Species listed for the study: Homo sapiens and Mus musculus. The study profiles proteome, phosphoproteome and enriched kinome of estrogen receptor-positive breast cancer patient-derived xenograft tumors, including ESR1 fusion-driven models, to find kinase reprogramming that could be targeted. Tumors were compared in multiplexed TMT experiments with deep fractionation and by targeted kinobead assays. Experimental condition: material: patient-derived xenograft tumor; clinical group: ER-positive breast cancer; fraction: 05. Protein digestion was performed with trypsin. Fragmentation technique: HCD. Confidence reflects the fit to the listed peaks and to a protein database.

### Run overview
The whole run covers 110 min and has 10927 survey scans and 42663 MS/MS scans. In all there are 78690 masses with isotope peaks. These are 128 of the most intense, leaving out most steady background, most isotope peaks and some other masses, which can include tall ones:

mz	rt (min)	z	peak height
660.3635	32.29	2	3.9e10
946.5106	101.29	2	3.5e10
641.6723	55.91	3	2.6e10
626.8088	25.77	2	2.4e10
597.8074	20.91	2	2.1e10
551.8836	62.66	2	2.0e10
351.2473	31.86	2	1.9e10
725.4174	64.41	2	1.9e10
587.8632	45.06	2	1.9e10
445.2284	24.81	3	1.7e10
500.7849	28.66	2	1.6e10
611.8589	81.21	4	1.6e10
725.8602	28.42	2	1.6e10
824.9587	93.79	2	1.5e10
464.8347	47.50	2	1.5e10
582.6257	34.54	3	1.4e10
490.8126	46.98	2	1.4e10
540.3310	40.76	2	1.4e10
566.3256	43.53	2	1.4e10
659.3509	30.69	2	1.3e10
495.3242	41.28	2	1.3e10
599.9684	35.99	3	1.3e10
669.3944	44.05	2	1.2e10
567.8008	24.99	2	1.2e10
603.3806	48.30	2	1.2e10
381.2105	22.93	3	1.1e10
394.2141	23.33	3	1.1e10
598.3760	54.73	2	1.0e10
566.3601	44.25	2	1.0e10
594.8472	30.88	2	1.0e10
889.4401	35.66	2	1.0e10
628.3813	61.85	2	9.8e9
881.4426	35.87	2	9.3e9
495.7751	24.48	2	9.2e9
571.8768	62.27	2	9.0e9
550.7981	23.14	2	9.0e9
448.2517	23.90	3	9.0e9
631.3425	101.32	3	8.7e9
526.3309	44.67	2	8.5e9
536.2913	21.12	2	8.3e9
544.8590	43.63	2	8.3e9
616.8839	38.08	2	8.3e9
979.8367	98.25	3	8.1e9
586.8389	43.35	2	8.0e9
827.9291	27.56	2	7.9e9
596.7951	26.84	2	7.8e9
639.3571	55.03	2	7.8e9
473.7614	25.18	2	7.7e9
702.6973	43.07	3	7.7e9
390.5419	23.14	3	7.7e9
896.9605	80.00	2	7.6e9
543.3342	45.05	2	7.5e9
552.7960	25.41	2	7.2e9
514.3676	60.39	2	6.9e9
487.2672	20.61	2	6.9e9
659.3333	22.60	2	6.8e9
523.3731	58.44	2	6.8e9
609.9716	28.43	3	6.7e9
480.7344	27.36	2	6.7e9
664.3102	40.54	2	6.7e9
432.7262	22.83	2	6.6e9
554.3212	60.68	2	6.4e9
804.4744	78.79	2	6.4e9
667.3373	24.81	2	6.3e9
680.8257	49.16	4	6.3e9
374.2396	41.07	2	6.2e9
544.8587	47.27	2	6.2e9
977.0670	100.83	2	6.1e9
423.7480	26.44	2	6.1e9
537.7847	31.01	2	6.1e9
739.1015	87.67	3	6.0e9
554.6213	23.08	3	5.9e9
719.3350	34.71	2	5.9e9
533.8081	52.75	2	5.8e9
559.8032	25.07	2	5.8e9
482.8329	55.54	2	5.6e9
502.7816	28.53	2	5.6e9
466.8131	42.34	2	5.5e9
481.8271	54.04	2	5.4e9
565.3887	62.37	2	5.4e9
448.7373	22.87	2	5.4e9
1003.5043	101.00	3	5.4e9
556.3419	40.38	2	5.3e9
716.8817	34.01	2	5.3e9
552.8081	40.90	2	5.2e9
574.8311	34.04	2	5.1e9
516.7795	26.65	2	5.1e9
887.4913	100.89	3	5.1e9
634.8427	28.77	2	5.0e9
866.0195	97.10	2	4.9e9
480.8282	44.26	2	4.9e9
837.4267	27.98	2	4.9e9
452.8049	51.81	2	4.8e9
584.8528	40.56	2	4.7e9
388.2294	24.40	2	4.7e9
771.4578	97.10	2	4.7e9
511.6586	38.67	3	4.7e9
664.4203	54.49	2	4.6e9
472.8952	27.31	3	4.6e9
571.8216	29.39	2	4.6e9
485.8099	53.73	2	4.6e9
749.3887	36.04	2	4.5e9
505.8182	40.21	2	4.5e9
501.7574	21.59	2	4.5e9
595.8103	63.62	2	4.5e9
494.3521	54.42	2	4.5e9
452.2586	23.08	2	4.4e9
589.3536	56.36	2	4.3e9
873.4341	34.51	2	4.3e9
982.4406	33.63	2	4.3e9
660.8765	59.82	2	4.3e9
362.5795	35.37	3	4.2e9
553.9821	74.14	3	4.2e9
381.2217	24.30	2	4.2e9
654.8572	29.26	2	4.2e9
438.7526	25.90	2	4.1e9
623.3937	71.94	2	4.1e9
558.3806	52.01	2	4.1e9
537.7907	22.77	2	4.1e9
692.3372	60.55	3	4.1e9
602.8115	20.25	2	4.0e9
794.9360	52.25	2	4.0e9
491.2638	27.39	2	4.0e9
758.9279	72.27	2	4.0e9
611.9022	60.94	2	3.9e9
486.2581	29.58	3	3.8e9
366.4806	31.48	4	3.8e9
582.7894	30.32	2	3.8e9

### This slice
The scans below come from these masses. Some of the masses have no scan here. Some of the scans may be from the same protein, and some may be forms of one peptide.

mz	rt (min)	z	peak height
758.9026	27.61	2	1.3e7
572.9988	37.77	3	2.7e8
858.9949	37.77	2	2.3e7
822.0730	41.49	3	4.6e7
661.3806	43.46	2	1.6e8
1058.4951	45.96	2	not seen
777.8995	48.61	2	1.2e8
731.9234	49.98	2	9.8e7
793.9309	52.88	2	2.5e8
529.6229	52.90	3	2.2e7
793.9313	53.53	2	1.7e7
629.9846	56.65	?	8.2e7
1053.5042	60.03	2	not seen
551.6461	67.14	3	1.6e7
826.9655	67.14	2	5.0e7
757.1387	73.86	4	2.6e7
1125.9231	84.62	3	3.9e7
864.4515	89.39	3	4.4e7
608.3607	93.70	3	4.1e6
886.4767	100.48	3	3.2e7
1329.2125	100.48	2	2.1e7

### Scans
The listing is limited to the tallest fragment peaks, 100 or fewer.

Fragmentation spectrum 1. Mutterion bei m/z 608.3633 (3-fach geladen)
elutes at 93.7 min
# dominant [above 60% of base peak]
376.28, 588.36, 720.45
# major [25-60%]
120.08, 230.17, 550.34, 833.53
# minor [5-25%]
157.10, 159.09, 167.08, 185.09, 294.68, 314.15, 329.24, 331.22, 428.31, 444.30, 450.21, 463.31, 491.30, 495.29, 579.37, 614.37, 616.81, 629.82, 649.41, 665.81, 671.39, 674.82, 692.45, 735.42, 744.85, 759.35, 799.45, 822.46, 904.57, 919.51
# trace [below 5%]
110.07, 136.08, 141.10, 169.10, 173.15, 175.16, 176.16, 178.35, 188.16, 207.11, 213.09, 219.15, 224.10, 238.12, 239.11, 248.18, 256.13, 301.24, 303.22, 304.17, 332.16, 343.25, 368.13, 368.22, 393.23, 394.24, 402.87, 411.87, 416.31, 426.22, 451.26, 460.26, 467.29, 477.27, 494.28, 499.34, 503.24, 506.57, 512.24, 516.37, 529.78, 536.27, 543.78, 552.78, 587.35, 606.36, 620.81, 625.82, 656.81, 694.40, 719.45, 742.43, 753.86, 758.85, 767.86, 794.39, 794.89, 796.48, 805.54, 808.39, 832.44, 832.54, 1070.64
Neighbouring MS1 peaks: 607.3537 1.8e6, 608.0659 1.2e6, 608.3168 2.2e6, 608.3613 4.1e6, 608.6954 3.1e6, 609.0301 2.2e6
Annotation:
376.28  y1 +K[TMT6plex]
491.30  y2 +D
588.36  y3 +P
294.68  y3++
735.42  y4 +F
368.22  y4++
822.46  y5 +S
919.51  y6 +P
460.26  y6++
331.22  b1 +[TMT6plex]-T
444.30  b2 +L
720.45  b4 +YL
833.53  b5 +L
904.57  b6 +A
1070.64  b8-H2O
303.22  a1
416.31  a2
579.37  a3
692.45  a4
805.54  a5
141.10  int(AP-CO)
157.10  int(PS-CO)
167.08  int(PS-H2O)
169.10  int(AP)
185.09  int(PS)
213.09  int(PD)
238.12  int(APS-H2O)
256.13  int(APS)
314.15  int(PSF-H2O)
332.16  int(PSF)
120.08  immonium F
136.08  immonium Y
230.17  tag ion
Candidate peptides:
1) [TMT6plex]-TLYLLAPSFPDK[TMT6plex] (confidence 99%)

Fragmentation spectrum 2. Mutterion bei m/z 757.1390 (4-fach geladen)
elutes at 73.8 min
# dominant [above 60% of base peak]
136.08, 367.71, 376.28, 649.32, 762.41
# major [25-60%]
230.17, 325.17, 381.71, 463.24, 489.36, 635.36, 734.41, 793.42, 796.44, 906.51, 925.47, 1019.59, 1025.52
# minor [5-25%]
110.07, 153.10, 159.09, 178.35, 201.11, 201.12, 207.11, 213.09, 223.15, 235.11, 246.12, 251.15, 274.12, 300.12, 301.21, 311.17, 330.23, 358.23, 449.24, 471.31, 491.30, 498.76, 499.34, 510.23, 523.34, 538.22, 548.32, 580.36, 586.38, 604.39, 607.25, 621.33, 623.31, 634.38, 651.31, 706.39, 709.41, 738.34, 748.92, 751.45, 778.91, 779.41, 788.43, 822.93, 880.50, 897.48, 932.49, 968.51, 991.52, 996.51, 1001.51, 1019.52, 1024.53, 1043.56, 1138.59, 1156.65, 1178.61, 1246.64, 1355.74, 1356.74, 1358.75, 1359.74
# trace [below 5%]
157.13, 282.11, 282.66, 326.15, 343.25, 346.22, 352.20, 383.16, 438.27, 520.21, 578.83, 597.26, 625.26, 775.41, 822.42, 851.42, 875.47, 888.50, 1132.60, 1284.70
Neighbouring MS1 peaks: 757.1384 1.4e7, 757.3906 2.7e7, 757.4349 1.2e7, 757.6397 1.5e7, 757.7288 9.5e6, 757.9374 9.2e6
Annotation:
376.28  y1 +K[TMT6plex]
491.30  y2 +D
548.32  y3 +G
635.36  y4 +S
706.39  y5 +A
793.42  y6 +S
906.51  y7 +L
1019.59  y8 +L
1156.65  y9 +H
578.83  y9++
778.91  y13++
822.42  y14++ +S
301.21  b1 +[TMT6plex]-A
438.27  b2 +H
649.32  b5 +D[Dehydrated]GG
325.17  b5++
762.41  b6 +I
381.71  b6++
925.47  b7 +Y
463.24  b7++
996.51  b8 +A
498.76  b8++
775.41  y6-H2O
888.50  y7-H2O
1178.61  b10-H2O
621.33  a5
734.41  a6
897.48  a7
968.51  a8
201.12  int(IS)
207.11  int(YA-CO)
213.09  int(PD)
223.15  int(HL-CO)
235.11  int(YA)
246.12  int(SW-CO)
251.15  int(HL)
274.12  int(SW)
282.11  int(SPD-H2O)
300.12  int(SPD)
326.15  int(STH)
352.20  int(THL)
538.22  int(PDSTH)
651.31  int(PDSTHL)
110.07  immonium H
136.08  immonium Y
159.09  immonium W
230.17  tag ion
779.41  y13++ 13C
822.93  y14++ 13C
Candidate peptides:
1) [TMT6plex]-AHD[Dehydrated]GGIYAISWSPDSTHLLSASGDK[TMT6plex] (confidence 85%)

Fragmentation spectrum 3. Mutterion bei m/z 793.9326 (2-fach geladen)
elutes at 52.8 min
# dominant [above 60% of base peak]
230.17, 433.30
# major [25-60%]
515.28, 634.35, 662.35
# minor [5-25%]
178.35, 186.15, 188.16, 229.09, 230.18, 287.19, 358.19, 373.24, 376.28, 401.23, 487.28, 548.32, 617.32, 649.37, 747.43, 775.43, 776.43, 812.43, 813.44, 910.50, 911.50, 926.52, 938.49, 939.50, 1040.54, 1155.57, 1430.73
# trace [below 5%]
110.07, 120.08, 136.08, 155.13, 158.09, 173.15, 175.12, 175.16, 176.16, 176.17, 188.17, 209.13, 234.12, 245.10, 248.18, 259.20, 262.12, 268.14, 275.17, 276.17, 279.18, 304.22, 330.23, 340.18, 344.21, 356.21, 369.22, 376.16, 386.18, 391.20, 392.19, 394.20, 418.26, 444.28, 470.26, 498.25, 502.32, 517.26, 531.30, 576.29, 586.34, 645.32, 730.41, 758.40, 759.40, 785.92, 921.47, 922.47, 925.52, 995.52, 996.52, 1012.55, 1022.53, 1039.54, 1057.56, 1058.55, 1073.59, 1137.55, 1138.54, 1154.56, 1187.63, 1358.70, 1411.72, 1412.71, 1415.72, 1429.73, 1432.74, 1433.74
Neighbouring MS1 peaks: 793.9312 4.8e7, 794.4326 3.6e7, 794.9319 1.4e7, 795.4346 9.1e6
Annotation:
376.28  y1 +K[TMT6plex]
433.30  y2 +G
548.32  y3 +N[Deamidated]
649.37  y4 +T
812.43  y5 +Y
925.52  y6 +L
287.19  b1 +[TMT6plex]-G
401.23  b2 +N
515.28  b3 +N
662.35  b4 +F
775.43  b5 +L
938.49  b6 +Y
1039.54  b7 +T
1154.56  b8 +N[Deamidated]
531.30  y3-NH3
498.25  b3-NH3
645.32  b4-NH3
758.40  b5-NH3
921.47  b6-NH3
259.20  a1
373.24  a2
487.28  a3
634.35  a4
747.43  a5
910.50  a6
229.09  int(NN)
234.12  int(NF-CO)
262.12  int(NF)
376.16  int(NNF)
120.08  immonium F
136.08  immonium Y
230.17  tag ion
813.44  y5 13C
922.47  b6-NH3 13C
Candidate peptides:
1) [TMT6plex]-GNNFLYTN[Deamidated]GK[TMT6plex] (confidence 99%)

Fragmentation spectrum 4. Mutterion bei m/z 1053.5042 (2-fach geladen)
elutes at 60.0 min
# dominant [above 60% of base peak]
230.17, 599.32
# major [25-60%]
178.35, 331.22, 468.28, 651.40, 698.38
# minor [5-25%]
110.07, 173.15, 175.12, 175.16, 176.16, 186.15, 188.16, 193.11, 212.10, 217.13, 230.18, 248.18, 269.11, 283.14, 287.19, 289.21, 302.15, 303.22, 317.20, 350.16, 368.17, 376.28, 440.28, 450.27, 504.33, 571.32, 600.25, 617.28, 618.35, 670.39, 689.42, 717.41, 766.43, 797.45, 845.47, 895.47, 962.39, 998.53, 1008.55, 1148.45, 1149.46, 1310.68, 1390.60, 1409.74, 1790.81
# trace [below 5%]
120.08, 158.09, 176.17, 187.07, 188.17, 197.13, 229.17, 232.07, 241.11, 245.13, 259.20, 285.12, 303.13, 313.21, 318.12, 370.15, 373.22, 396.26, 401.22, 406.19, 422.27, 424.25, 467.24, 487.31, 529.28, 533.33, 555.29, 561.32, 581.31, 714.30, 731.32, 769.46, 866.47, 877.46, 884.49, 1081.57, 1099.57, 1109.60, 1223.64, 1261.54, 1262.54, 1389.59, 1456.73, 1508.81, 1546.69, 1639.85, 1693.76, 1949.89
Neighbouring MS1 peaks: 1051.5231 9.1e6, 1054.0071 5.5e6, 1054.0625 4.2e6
Annotation:
175.12  y1 +R
406.19  y3 +AC[Carbamidomethyl]
617.28  y5 +PN
731.32  y6 +N
962.39  y8 +AC[Carbamidomethyl]
1148.45  y10 +GE
1261.54  y11 +I
1389.59  y12 +Q
317.20  b1 +[TMT6plex]-S
561.32  b3 +PF
618.35  b4 +G
717.41  b5 +V
845.47  b6 +Q
158.09  y1-NH3
318.12  y2-NH3
600.25  y5-NH3
714.30  y6-NH3
289.21  a1
533.33  a3
689.42  a5
120.08  immonium F
230.17  tag ion
1149.46  y10 13C
1262.54  y11 13C
Candidate peptides:
1) [TMT6plex]-SPFGVQIGEAC[Carbamidomethyl]NPNAC[Carbamidomethyl]R (confidence 90%)

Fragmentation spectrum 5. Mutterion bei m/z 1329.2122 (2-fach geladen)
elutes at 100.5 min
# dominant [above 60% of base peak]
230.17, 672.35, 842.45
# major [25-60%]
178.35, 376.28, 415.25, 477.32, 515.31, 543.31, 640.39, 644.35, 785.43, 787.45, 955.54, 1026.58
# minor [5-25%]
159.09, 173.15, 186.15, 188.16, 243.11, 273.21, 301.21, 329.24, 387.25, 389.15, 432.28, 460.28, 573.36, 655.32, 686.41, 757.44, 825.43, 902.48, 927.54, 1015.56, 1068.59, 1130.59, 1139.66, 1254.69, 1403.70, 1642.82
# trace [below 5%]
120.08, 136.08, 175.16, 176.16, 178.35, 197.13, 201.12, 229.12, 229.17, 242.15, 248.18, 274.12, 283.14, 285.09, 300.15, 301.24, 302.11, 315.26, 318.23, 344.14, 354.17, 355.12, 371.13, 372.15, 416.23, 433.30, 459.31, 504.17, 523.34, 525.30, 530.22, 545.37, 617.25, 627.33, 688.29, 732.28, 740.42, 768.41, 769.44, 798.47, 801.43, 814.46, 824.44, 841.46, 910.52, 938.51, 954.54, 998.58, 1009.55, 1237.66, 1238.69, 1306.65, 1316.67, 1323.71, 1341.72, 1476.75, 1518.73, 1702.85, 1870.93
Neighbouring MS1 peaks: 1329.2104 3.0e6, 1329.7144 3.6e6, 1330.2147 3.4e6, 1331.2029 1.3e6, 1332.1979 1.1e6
Annotation:
376.28  y1 +K[TMT6plex]
523.34  y2 +F
686.41  y3 +Y
801.43  y4 +D
1068.59  y7 +PVA
1238.69  y9 +GL
329.24  b1 +[TMT6plex]-V
460.28  b2 +M
573.36  b3 +L
1306.65  b9
1476.75  b11 +LG
301.24  a1
545.37  a3
120.08  immonium F
136.08  immonium Y
230.17  tag ion
Candidate peptides:
1) [TMT6plex]-VMLPGQC[Carbamidomethyl]QYLGLPVADYFK[TMT6plex] (confidence 90%)

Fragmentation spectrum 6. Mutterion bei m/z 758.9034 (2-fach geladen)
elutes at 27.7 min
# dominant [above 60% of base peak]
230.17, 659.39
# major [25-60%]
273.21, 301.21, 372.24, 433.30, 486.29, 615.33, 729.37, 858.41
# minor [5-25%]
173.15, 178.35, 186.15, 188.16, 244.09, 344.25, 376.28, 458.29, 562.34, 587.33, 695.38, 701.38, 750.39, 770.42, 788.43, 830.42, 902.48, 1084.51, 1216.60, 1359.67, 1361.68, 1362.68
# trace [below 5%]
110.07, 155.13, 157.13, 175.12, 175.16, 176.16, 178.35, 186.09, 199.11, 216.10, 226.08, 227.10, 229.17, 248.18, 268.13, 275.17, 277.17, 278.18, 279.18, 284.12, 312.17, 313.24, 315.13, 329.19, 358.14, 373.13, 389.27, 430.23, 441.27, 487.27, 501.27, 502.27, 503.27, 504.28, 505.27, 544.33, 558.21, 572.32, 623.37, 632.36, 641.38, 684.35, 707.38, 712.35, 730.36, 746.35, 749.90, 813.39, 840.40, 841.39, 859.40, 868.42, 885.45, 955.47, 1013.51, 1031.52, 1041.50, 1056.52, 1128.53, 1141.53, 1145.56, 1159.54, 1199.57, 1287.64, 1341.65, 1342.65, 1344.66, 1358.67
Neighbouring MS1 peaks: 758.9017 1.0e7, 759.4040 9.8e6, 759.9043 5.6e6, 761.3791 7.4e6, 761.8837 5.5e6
Annotation:
376.28  y1 +K[TMT6plex]
433.30  y2 +G
562.34  y3 +E
659.39  y4 +P
788.43  y5 +E
902.48  y6 +N
1031.52  y7 +E
1145.56  y8 +N
1216.60  y9 +A
301.21  b1 +[TMT6plex]-A
372.24  b2 +A
486.29  b3 +N
615.33  b4 +E
729.37  b5 +N
858.41  b6 +E
955.47  b7 +P
1084.51  b8 +E
1141.53  b9 +G
544.33  y3-H2O
641.38  y4-H2O
770.42  y5-H2O
885.45  y6-NH3
1013.51  y7-H2O
1128.53  y8-NH3
1199.57  y9-NH3
712.35  b5-NH3
840.40  b6-H2O
841.39  b6-NH3
273.21  a1
344.25  a2
458.29  a3
587.33  a4
701.38  a5
830.42  a6
1056.52  a8
749.90  p-H2O++
750.39  p-NH3++
186.09  int(AN)
199.11  int(EP-CO)
216.10  int(NE-CO)
226.08  int(NE-H2O)
227.10  int(EP)
244.09  int(NE)
284.12  int(PEG)
315.13  int(ANE)
358.14  int(NEN)
373.13  int(ENE)
230.17  tag ion
Candidate peptides:
1) [TMT6plex]-AANENEPEGK[TMT6plex] (confidence 99%)

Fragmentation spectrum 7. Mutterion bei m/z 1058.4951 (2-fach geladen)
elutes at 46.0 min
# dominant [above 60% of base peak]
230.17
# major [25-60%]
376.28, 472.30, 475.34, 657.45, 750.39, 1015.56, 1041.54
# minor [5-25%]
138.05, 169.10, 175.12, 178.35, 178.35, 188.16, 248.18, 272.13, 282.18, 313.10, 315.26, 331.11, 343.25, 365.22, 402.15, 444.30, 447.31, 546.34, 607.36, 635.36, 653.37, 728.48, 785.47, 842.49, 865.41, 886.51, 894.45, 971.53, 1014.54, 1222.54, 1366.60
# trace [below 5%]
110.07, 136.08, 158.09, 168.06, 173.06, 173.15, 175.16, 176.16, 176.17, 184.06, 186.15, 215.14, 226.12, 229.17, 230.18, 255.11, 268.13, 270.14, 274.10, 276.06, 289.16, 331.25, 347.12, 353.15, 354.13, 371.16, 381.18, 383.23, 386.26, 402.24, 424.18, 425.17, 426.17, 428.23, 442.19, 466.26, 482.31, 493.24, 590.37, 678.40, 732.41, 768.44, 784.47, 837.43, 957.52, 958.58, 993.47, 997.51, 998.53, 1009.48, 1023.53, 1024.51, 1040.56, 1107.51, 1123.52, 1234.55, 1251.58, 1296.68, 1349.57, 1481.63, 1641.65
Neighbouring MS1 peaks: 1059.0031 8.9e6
Annotation:
376.28  y1 +K[TMT6plex]
475.34  y2 +V
590.37  y3 +D
837.43  y5 +SC[Carbamidomethyl]
894.45  y6 +G
1009.48  y7 +D
1123.52  y8 +N
1251.58  y9 +Q
1481.63  y11 +DD
343.25  b1 +[TMT6plex]-I
472.30  b2 +E
635.36  b3 +Y
750.39  b4 +D
865.41  b5 +D
993.47  b6 +Q
1107.51  b7 +N
1222.54  b8 +D
1641.65  b12
1234.55  y9-NH3
1349.57  b10-NH3
315.26  a1
444.30  a2
607.36  a3
136.08  immonium Y
230.17  tag ion
Candidate peptides:
1) [TMT6plex]-IEYDDQNDGSC[Carbamidomethyl]DVK[TMT6plex] (confidence 99%)

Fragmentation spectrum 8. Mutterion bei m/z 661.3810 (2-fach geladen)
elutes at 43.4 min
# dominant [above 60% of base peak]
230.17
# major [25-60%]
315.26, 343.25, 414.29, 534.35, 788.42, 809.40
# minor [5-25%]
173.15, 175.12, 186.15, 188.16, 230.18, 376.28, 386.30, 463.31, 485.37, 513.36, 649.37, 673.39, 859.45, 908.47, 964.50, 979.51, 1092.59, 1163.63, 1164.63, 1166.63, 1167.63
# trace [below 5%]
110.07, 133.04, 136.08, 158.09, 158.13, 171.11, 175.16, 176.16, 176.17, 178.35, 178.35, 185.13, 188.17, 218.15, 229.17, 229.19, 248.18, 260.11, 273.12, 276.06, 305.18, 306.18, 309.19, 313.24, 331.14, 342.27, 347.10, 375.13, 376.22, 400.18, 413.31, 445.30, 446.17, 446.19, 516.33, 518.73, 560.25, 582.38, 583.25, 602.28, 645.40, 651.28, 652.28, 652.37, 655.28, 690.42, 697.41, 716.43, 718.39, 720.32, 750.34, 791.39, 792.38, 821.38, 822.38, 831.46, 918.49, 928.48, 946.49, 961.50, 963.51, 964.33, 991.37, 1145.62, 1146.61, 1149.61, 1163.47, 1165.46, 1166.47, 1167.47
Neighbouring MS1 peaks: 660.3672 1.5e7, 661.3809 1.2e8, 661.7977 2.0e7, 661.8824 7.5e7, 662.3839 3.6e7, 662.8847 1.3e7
Annotation:
376.28  y1 +K[TMT6plex]
463.31  y2 +S
534.35  y3 +A
649.37  y4 +D
809.40  y5 +C[Carbamidomethyl]
908.47  y6 +V
979.51  y7 +A
343.25  b1 +[TMT6plex]-L
414.29  b2 +A
513.36  b3 +V
673.39  b4 +C[Carbamidomethyl]
788.42  b5 +D
859.45  b6 +A
946.49  b7 +S
445.30  y2-H2O
516.33  y3-H2O
791.39  y5-H2O
792.38  y5-NH3
961.50  y7-H2O
928.48  b7-H2O
315.26  a1
386.30  a2
485.37  a3
645.40  a4
831.46  a6
918.49  a7
652.37  p-H2O++
171.11  int(AV)
260.11  int(VC[Carbamidomethyl])
276.06  int(C[Carbamidomethyl]D)
331.14  int(AVC[Carbamidomethyl])
347.10  int(C[Carbamidomethyl]DA)
375.13  int(VC[Carbamidomethyl]D)
446.17  int(AVC[Carbamidomethyl]D)
133.04  immonium C(cam)
230.17  tag ion
Candidate peptides:
1) [TMT6plex]-LAVC[Carbamidomethyl]DASK[TMT6plex] (confidence 99%)

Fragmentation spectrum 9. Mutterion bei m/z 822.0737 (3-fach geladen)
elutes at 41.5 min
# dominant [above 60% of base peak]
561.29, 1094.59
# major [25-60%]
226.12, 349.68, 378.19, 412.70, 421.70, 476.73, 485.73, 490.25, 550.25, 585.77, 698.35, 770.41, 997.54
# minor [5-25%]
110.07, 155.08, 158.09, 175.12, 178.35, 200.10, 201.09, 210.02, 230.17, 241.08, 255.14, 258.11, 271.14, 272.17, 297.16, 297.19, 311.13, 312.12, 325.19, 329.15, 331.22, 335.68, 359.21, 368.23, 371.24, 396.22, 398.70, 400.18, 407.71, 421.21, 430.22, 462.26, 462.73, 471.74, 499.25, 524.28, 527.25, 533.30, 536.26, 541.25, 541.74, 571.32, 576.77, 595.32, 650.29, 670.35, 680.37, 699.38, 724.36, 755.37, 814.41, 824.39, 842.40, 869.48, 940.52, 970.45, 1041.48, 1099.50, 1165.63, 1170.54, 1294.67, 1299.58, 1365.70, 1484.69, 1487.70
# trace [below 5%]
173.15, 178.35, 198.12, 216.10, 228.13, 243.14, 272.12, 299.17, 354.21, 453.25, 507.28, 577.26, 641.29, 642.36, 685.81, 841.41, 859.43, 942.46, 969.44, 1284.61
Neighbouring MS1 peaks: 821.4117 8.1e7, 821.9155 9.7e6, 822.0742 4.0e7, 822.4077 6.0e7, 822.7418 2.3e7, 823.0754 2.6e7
Annotation:
175.12  y1 +R
272.17  y2 +P
371.24  y3 +V
571.32  y5 +AE
642.36  y6 +A
699.38  y7 +G
770.41  y8 +A
869.48  y9 +V
940.52  y10 +A
997.54  y11 +G
1094.59  y12 +P
1165.63  y13 +A
1294.67  y14 +E
1365.70  y15 +A
359.21  b1 +[TMT6plex]-E
490.25  b2 +M
561.29  b3 +A
698.35  b4 +H
349.68  b4++
755.37  b5 +G
378.19  b5++
842.40  b6 +S
421.70  b6++
970.45  b7 +Q
485.73  b7++
1099.50  b8 +E
550.25  b8++
1170.54  b9 +A
585.77  b9++
1299.58  b10 +E
650.29  b10++
685.81  b11++ +A
158.09  y1-NH3
255.14  y2-NH3
354.21  y3-NH3
824.39  b6-H2O
412.70  b6-H2O++
476.73  b7-H2O++
541.25  b8-H2O++
541.74  b8-NH3++
576.77  b9-H2O++
577.26  b9-NH3++
641.29  b10-H2O++
331.22  a1
462.26  a2
533.30  a3
670.35  a4
814.41  a6
942.46  a7
155.08  int(PG)
200.10  int(AGA)
201.09  int(EA)
216.10  int(SQ)
226.12  int(APG)
228.13  int(GAV)
258.11  int(QE)
271.14  int(AGAA)
272.12  int(AEA)
297.16  int(APGA)
299.17  int(GAVA)
311.13  int(QEA-H2O)
325.19  int(PGAV)
329.15  int(QEA)
396.22  int(PGAVA)
453.25  int(PGAVAG)
110.07  immonium H
230.17  tag ion
Candidate peptides:
1) [TMT6plex]-EMAHGSQEAEAPGAVAGAAEVPR (confidence 99%)

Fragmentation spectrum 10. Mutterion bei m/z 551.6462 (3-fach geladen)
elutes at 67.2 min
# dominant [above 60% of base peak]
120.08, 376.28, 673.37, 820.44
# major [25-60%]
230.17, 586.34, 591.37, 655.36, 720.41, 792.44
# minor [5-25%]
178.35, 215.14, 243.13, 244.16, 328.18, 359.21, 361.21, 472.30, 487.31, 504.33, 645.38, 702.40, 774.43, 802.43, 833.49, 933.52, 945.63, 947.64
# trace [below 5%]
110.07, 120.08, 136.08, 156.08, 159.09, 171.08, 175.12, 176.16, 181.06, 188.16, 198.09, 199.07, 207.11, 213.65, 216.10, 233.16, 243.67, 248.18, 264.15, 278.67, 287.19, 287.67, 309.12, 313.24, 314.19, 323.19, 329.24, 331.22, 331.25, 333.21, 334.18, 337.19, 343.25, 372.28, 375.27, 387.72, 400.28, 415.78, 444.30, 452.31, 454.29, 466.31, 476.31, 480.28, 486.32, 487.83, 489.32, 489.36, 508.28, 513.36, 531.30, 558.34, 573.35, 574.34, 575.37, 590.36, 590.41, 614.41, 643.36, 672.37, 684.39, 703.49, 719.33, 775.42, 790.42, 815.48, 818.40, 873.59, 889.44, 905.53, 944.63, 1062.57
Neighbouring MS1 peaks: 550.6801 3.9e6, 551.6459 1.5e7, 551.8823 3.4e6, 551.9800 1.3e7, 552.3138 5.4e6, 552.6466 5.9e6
Annotation:
376.28  y1 +K[TMT6plex]
504.33  y2 +Q
591.37  y3 +S
720.41  y4 +E
833.49  y5 +L
359.21  b1 +[TMT6plex]-E
472.30  b2 +L
586.34  b3 +N
673.37  b4 +S
820.44  b5 +F
933.52  b6 +L
1062.57  b7 +E
486.32  y2-H2O
487.31  y2-NH3
244.16  y2-NH3++
573.35  y3-H2O
574.34  y3-NH3
287.67  y3-NH3++
702.40  y4-H2O
815.48  y5-H2O
454.29  b2-H2O
655.36  b4-H2O
802.43  b5-H2O
331.22  a1
444.30  a2
558.34  a3
645.38  a4
792.44  a5
905.53  a6
198.09  int(SQ-H2O)
215.14  int(LE-CO)
216.10  int(SQ)
243.13  int(LE)
120.08  immonium F
230.17  tag ion
Candidate peptides:
1) [TMT6plex]-ELNSFLESQK[TMT6plex] (confidence 99%)

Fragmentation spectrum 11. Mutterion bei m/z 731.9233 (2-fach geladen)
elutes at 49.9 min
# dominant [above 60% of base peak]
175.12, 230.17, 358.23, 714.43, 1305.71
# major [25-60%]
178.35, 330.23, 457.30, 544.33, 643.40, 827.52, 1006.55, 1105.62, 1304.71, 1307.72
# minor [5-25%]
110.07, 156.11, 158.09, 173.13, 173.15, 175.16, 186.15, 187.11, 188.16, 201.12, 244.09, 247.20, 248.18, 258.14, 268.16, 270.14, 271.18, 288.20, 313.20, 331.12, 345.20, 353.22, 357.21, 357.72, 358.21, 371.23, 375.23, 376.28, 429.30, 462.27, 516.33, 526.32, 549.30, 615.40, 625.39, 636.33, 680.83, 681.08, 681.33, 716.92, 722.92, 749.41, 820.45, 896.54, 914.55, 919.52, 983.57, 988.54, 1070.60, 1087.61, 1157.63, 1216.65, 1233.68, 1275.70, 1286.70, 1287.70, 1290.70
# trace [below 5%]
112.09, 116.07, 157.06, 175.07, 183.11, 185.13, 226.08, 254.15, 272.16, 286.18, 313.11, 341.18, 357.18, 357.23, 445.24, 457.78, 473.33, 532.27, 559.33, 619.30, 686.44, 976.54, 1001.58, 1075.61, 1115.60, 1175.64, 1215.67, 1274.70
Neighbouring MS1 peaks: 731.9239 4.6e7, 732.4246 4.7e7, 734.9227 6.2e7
Annotation:
175.12  y1 +R
288.20  y2 +I
375.23  y3 +S
462.27  y4 +S
549.30  y5 +S
636.33  y6 +S
749.41  y7 +L
820.45  y8 +A
919.52  y9 +V
1006.55  y10 +S
1105.62  y11 +V
358.23  b1 +[TMT6plex]-Q
457.30  b2 +V
544.33  b3 +S
643.40  b4 +V
714.43  b5 +A
827.52  b6 +L
914.55  b7 +S
1001.58  b8 +S
1175.64  b10 +SS
158.09  y1-NH3
271.18  y2-NH3
357.23  y3-H2O
358.21  y3-NH3
445.24  y4-NH3
532.27  y5-NH3
619.30  y6-NH3
988.54  y10-H2O
1087.61  y11-H2O
526.32  b3-H2O
625.39  b4-H2O
896.54  b7-H2O
983.57  b8-H2O
1070.60  b9-H2O
1157.63  b10-H2O
330.23  a1
429.30  a2
516.33  a3
615.40  a4
686.44  a5
722.92  p-H2O++
157.06  int(SS-H2O)
173.13  int(LS-CO)
175.07  int(SS)
183.11  int(LS-H2O)
185.13  int(AL)
187.11  int(VS)
201.12  int(LS)
254.15  int(ALS-H2O)
258.14  int(SVA)
268.16  int(VSV-H2O)
272.16  int(ALS)
286.18  int(VSV)
357.21  int(VSVA)
371.23  int(SVAL)
112.09  immonium R-NH3
230.17  tag ion
Candidate peptides:
1) [TMT6plex]-QVSVALSSSSIR (confidence 99%)

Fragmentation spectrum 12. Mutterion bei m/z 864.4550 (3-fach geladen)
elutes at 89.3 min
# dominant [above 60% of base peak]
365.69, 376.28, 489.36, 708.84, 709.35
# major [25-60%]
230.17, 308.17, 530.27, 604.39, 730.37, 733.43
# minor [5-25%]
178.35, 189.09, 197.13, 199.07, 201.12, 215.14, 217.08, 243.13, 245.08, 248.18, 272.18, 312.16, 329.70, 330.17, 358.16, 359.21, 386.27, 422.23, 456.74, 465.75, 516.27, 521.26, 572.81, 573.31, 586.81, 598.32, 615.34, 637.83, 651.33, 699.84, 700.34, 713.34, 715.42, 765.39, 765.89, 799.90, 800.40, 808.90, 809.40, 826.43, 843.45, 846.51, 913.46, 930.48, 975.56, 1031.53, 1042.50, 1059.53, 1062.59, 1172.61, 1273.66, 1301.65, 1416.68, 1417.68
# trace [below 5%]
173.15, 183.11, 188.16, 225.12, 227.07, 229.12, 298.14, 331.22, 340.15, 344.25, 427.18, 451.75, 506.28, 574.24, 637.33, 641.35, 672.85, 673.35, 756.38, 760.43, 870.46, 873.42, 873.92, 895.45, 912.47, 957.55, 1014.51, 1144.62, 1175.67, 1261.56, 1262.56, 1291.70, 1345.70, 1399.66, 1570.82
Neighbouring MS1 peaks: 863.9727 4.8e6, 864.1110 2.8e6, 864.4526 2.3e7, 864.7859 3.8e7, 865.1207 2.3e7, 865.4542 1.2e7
Annotation:
376.28  y1 +K[TMT6plex]
489.36  y2 +L
604.39  y3 +D
733.43  y4 +E
846.51  y5 +L
975.56  y6 +E
1062.59  y7 +S
1175.67  y8 +L
386.27  b1 +[TMT6plex]-R
615.34  b3 +ND
308.17  b3++
730.37  b4 +D
365.69  b4++
843.45  b5 +I
422.23  b5++
930.48  b6 +S
465.75  b6++
1059.53  b7 +E
530.27  b7++
1172.61  b8 +L
586.81  b8++
1301.65  b9 +E
651.33  b9++
1416.68  b10 +D
708.84  b10++
765.39  b11++ +L
808.90  b12++ +S
873.42  b13++ +E
715.42  y4-H2O
957.55  y6-H2O
598.32  b3-NH3
713.34  b4-NH3
826.43  b5-NH3
912.47  b6-H2O
913.46  b6-NH3
456.74  b6-H2O++
1042.50  b7-NH3
521.26  b7-H2O++
1399.66  b10-NH3
699.84  b10-H2O++
756.38  b11-H2O++
799.90  b12-H2O++
1031.53  a7
1144.62  a8
1273.66  a9
183.11  int(IS-H2O)
189.09  int(SE-CO)
199.07  int(SE-H2O)
201.12  int(IS)
215.14  int(EL-CO)
217.08  int(SE)
225.12  int(EL-H2O)
227.07  int(ED-H2O)
229.12  int(DI)
243.13  int(EL)
245.08  int(ED)
312.16  int(ISE-H2O)
330.17  int(ISE)
340.15  int(LED-H2O)
358.16  int(LED)
230.17  tag ion
700.34  b10-H2O++ 13C
709.35  b10++ 13C
765.89  b11++ 13C
800.40  b12-H2O++ 13C
809.40  b12++ 13C
873.92  b13++ 13C
1417.68  b10 13C
Candidate peptides:
1) [TMT6plex]-RNDDISELEDLSELEDLK[TMT6plex] (confidence 99%)

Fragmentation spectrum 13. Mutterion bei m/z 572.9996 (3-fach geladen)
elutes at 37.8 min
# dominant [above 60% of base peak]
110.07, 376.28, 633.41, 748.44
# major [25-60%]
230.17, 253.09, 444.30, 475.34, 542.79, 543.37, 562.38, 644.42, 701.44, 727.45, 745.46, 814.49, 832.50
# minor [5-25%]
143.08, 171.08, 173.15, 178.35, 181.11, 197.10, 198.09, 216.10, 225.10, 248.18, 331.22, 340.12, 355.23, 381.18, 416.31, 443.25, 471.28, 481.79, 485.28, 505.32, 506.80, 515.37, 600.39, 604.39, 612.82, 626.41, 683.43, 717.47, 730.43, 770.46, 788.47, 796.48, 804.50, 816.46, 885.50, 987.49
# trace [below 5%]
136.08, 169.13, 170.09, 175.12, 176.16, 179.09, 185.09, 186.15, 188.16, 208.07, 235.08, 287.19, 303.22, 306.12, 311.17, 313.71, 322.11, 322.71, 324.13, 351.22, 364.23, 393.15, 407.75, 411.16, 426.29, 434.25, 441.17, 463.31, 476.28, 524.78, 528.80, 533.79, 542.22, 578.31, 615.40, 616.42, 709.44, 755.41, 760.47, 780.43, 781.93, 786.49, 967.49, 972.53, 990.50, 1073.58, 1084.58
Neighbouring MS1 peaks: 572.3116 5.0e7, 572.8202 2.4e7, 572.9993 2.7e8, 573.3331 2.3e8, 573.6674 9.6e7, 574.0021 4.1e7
Annotation:
376.28  y1 +K[TMT6plex]
475.34  y2 +V
562.38  y3 +S
633.41  y4 +A
748.44  y5 +D
885.50  y6 +H
443.25  y6++
972.53  y7 +S
1073.58  y8 +T
331.22  b1 +[TMT6plex]-T
444.30  b2 +L
543.37  b3 +V
644.42  b4 +T
745.46  b5 +T
832.50  b6 +S
485.28  b7++ +H
1084.58  b8 +D
542.79  b8++
578.31  b9++ +A
615.40  y4-H2O
730.43  y5-H2O
434.25  y6-H2O++
426.29  b2-H2O
626.41  b4-H2O
727.45  b5-H2O
814.49  b6-H2O
476.28  b7-H2O++
533.79  b8-H2O++
612.82  b10-H2O++
303.22  a1
416.31  a2
515.37  a3
616.42  a4
717.47  a5
804.50  a6
197.10  int(SH-CO)
225.10  int(SH)
253.09  int(HD)
322.11  int(SHD-H2O)
324.13  int(HDA)
340.12  int(SHD)
411.16  int(SHDA)
441.17  int(TSHD)
110.07  immonium H
230.17  tag ion
Candidate peptides:
1) [TMT6plex]-TLVTTSHDASVK[TMT6plex] (confidence 99%)

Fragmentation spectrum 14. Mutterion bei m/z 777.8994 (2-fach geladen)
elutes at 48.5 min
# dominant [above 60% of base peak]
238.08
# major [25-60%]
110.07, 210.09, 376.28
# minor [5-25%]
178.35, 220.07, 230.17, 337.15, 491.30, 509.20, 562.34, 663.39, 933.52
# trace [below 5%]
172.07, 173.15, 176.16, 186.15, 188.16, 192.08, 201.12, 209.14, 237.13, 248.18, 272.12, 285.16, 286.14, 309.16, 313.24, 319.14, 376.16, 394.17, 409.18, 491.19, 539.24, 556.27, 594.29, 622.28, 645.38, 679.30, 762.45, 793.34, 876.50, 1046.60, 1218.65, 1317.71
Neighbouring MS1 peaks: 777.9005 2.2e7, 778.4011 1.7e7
Annotation: none
Candidate peptides: unknown

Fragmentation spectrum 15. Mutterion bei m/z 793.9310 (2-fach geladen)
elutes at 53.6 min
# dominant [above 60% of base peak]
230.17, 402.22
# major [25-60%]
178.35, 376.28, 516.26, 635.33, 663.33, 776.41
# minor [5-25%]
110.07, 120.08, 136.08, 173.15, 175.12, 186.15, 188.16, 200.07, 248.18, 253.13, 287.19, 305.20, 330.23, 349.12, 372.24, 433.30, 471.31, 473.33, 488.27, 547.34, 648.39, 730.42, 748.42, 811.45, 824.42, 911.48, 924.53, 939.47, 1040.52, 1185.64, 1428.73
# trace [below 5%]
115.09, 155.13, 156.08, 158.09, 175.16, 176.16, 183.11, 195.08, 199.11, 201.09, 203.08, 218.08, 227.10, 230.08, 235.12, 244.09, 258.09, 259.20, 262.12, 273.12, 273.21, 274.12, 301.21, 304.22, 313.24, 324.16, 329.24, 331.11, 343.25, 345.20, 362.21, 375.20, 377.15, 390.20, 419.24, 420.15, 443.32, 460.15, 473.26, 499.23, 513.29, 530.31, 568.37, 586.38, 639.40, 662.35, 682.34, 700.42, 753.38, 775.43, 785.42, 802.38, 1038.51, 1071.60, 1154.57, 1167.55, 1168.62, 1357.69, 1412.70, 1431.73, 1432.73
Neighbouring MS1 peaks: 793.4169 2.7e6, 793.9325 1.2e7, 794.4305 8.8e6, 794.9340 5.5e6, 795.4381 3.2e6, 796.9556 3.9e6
Same precursor as scan 3. A modification may sit on another residue here, which would move the fragments between the two sites. Shared peaks include that scan's b1, b8, y1 and y2.
Annotation:
376.28  y1 +K[TMT6plex]
433.30  y2 +G
547.34  y3 +N
648.39  y4 +T
811.45  y5 +Y
924.53  y6 +L
1071.60  y7 +F
1185.64  y8 +N
287.19  b1 +[TMT6plex]-G
402.22  b2 +N[Deamidated]
516.26  b3 +N
663.33  b4 +F
776.41  b5 +L
939.47  b6 +Y
1040.52  b7 +T
1154.57  b8 +N
530.31  y3-NH3
1168.62  y8-NH3
499.23  b3-NH3
259.20  a1
488.27  a3
635.33  a4
748.42  a5
911.48  a6
785.42  p-NH3++
230.08  int(N[Deamidated]N)
262.12  int(NF)
273.12  int(TNG)
375.20  int(NFL)
377.15  int(N[Deamidated]NF)
120.08  immonium F
136.08  immonium Y
230.17  tag ion
Candidate peptides:
1) [TMT6plex]-GN[Deamidated]NFLYTNGK[TMT6plex] (confidence 99%)

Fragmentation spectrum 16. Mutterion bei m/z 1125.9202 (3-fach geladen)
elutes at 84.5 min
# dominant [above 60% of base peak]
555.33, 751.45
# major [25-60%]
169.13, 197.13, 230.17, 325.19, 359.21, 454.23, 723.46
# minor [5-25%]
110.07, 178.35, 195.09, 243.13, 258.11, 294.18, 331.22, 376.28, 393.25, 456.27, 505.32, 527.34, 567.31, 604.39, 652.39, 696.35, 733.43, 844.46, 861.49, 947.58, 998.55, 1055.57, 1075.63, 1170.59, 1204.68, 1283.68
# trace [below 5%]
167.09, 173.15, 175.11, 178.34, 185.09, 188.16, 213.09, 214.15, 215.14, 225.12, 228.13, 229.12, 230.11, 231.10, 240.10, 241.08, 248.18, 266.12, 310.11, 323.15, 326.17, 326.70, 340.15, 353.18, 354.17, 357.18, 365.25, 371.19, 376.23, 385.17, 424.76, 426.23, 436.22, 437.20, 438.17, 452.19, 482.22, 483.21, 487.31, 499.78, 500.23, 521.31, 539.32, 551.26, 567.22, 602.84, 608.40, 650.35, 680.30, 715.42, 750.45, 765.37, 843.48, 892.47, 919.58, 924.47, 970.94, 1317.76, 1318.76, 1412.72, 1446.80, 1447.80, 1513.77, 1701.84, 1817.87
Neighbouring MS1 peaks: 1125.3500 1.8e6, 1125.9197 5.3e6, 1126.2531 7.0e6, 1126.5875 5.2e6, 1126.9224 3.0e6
Annotation:
376.28  y1 +K[TMT6plex]
505.32  y2 +E
604.39  y3 +V
733.43  y4 +E
861.49  y5 +Q
998.55  y6 +H
499.78  y6++
1055.57  y7 +G
1170.59  y8 +D
1283.68  y9 +L
1412.72  y10 +E
1513.77  y11 +T
1701.84  y13 +ST
359.21  b1 +[TMT6plex]-E
456.27  b2 +P
555.33  b3 +V
652.39  b4 +P
751.45  b5 +V
947.58  b7 +PV
1075.63  b8 +Q
1204.68  b9 +E
1317.76  b10 +I
1446.80  b11 +E
487.31  y2-H2O
294.18  y3-NH3++
715.42  y4-H2O
843.48  y5-H2O
844.46  y5-NH3
331.22  a1
527.34  a3
723.46  a5
919.58  a7
167.09  int(GH-CO)
169.13  int(PV-CO)
195.09  int(GH)
197.13  int(PV)
213.09  int(TE-H2O)
215.14  int(EI-CO)
225.12  int(EI-H2O)
228.13  int(VQ)
229.12  int(ID)
230.11  int(QE-CO)
231.10  int(TE)
240.10  int(QE-H2O)
243.13  int(EI)
258.11  int(QE)
266.12  int(HQ)
310.11  int(DGH)
323.15  int(GHQ)
325.19  int(PVQ)
353.18  int(QEI-H2O)
357.18  int(VQE)
371.19  int(QEI)
393.25  int(PVPV)
438.17  int(DGHQ)
452.19  int(GHQE)
454.23  int(PVQE)
500.23  int(QEIE)
521.31  int(PVPVQ)
567.31  int(PVQEI)
650.35  int(PVPVQE)
696.35  int(PVQEIE)
110.07  immonium H
230.17  tag ion
1318.76  b10 13C
1447.80  b11 13C
Candidate peptides:
1) [TMT6plex]-EPVPVPVQEIEIDSTTELDGHQEVEK[TMT6plex] (confidence 99%)

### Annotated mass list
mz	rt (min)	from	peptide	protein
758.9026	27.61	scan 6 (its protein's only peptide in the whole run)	[TMT6plex]-AANENEPEGK[TMT6plex]	DLGAP5 (rests on one peptide)
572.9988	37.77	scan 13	[TMT6plex]-TLVTTSHDASVK[TMT6plex]	WDR1
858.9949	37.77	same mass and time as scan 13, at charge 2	[TMT6plex]-TLVTTSHDASVK[TMT6plex]	WDR1
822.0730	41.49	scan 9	[TMT6plex]-EMAHGSQEAEAPGAVAGAAEVPR	NUDCD3
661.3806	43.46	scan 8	[TMT6plex]-LAVC[Carbamidomethyl]DASK[TMT6plex]	WDR1
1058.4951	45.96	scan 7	[TMT6plex]-IEYDDQNDGSC[Carbamidomethyl]DVK[TMT6plex]	Flnb
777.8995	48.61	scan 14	no label	-
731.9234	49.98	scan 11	[TMT6plex]-QVSVALSSSSIR	NUDCD3
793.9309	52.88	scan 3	[TMT6plex]-GNNFLYTN[Deamidated]GK[TMT6plex]	WDR1
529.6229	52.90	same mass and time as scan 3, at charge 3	[TMT6plex]-GNNFLYTN[Deamidated]GK[TMT6plex]	WDR1
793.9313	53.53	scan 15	[TMT6plex]-GN[Deamidated]NFLYTNGK[TMT6plex]	WDR1
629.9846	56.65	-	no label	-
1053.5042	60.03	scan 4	[TMT6plex]-SPFGVQIGEAC[Carbamidomethyl]NPNAC[Carbamidomethyl]R	Flnb
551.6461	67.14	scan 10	[TMT6plex]-ELNSFLESQK[TMT6plex]	TAOK1
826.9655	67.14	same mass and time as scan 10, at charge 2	[TMT6plex]-ELNSFLESQK[TMT6plex]	TAOK1
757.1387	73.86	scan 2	[TMT6plex]-AHD[Dehydrated]GGIYAISWSPDSTHLLSASGDK[TMT6plex]	WDR1
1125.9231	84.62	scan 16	[TMT6plex]-EPVPVPVQEIEIDSTTELDGHQEVEK[TMT6plex]	NUDCD3
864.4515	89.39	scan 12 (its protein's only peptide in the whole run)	[TMT6plex]-RNDDISELEDLSELEDLK[TMT6plex]	SMARCAD1 (rests on one peptide)
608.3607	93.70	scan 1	[TMT6plex]-TLYLLAPSFPDK[TMT6plex]	CIT
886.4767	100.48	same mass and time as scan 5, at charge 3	[TMT6plex]-VMLPGQC[Carbamidomethyl]QYLGLPVADYFK[TMT6plex]	ERI3
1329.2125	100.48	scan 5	[TMT6plex]-VMLPGQC[Carbamidomethyl]QYLGLPVADYFK[TMT6plex]	ERI3

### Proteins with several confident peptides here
- Scans 2, 3, 8, 13 and 15: 4 peptides of WD repeat-containing protein 1 (WDR1, O75083). These scans cover residues 29-38, 232-256, 504-511 and 589-600 of its 606 residues.
- Scans 4 and 7: 2 peptides of Filamin-B (Flnb, Q80X90, Mus musculus). These scans cover residues 440-456 and 594-607 of its 2602 residues.
- Scans 9, 11 and 16: 3 peptides of NudC domain-containing protein 3 (NUDCD3, Q8IVD9). These scans cover residues 107-132, 141-163 and 214-225 of its 361 residues.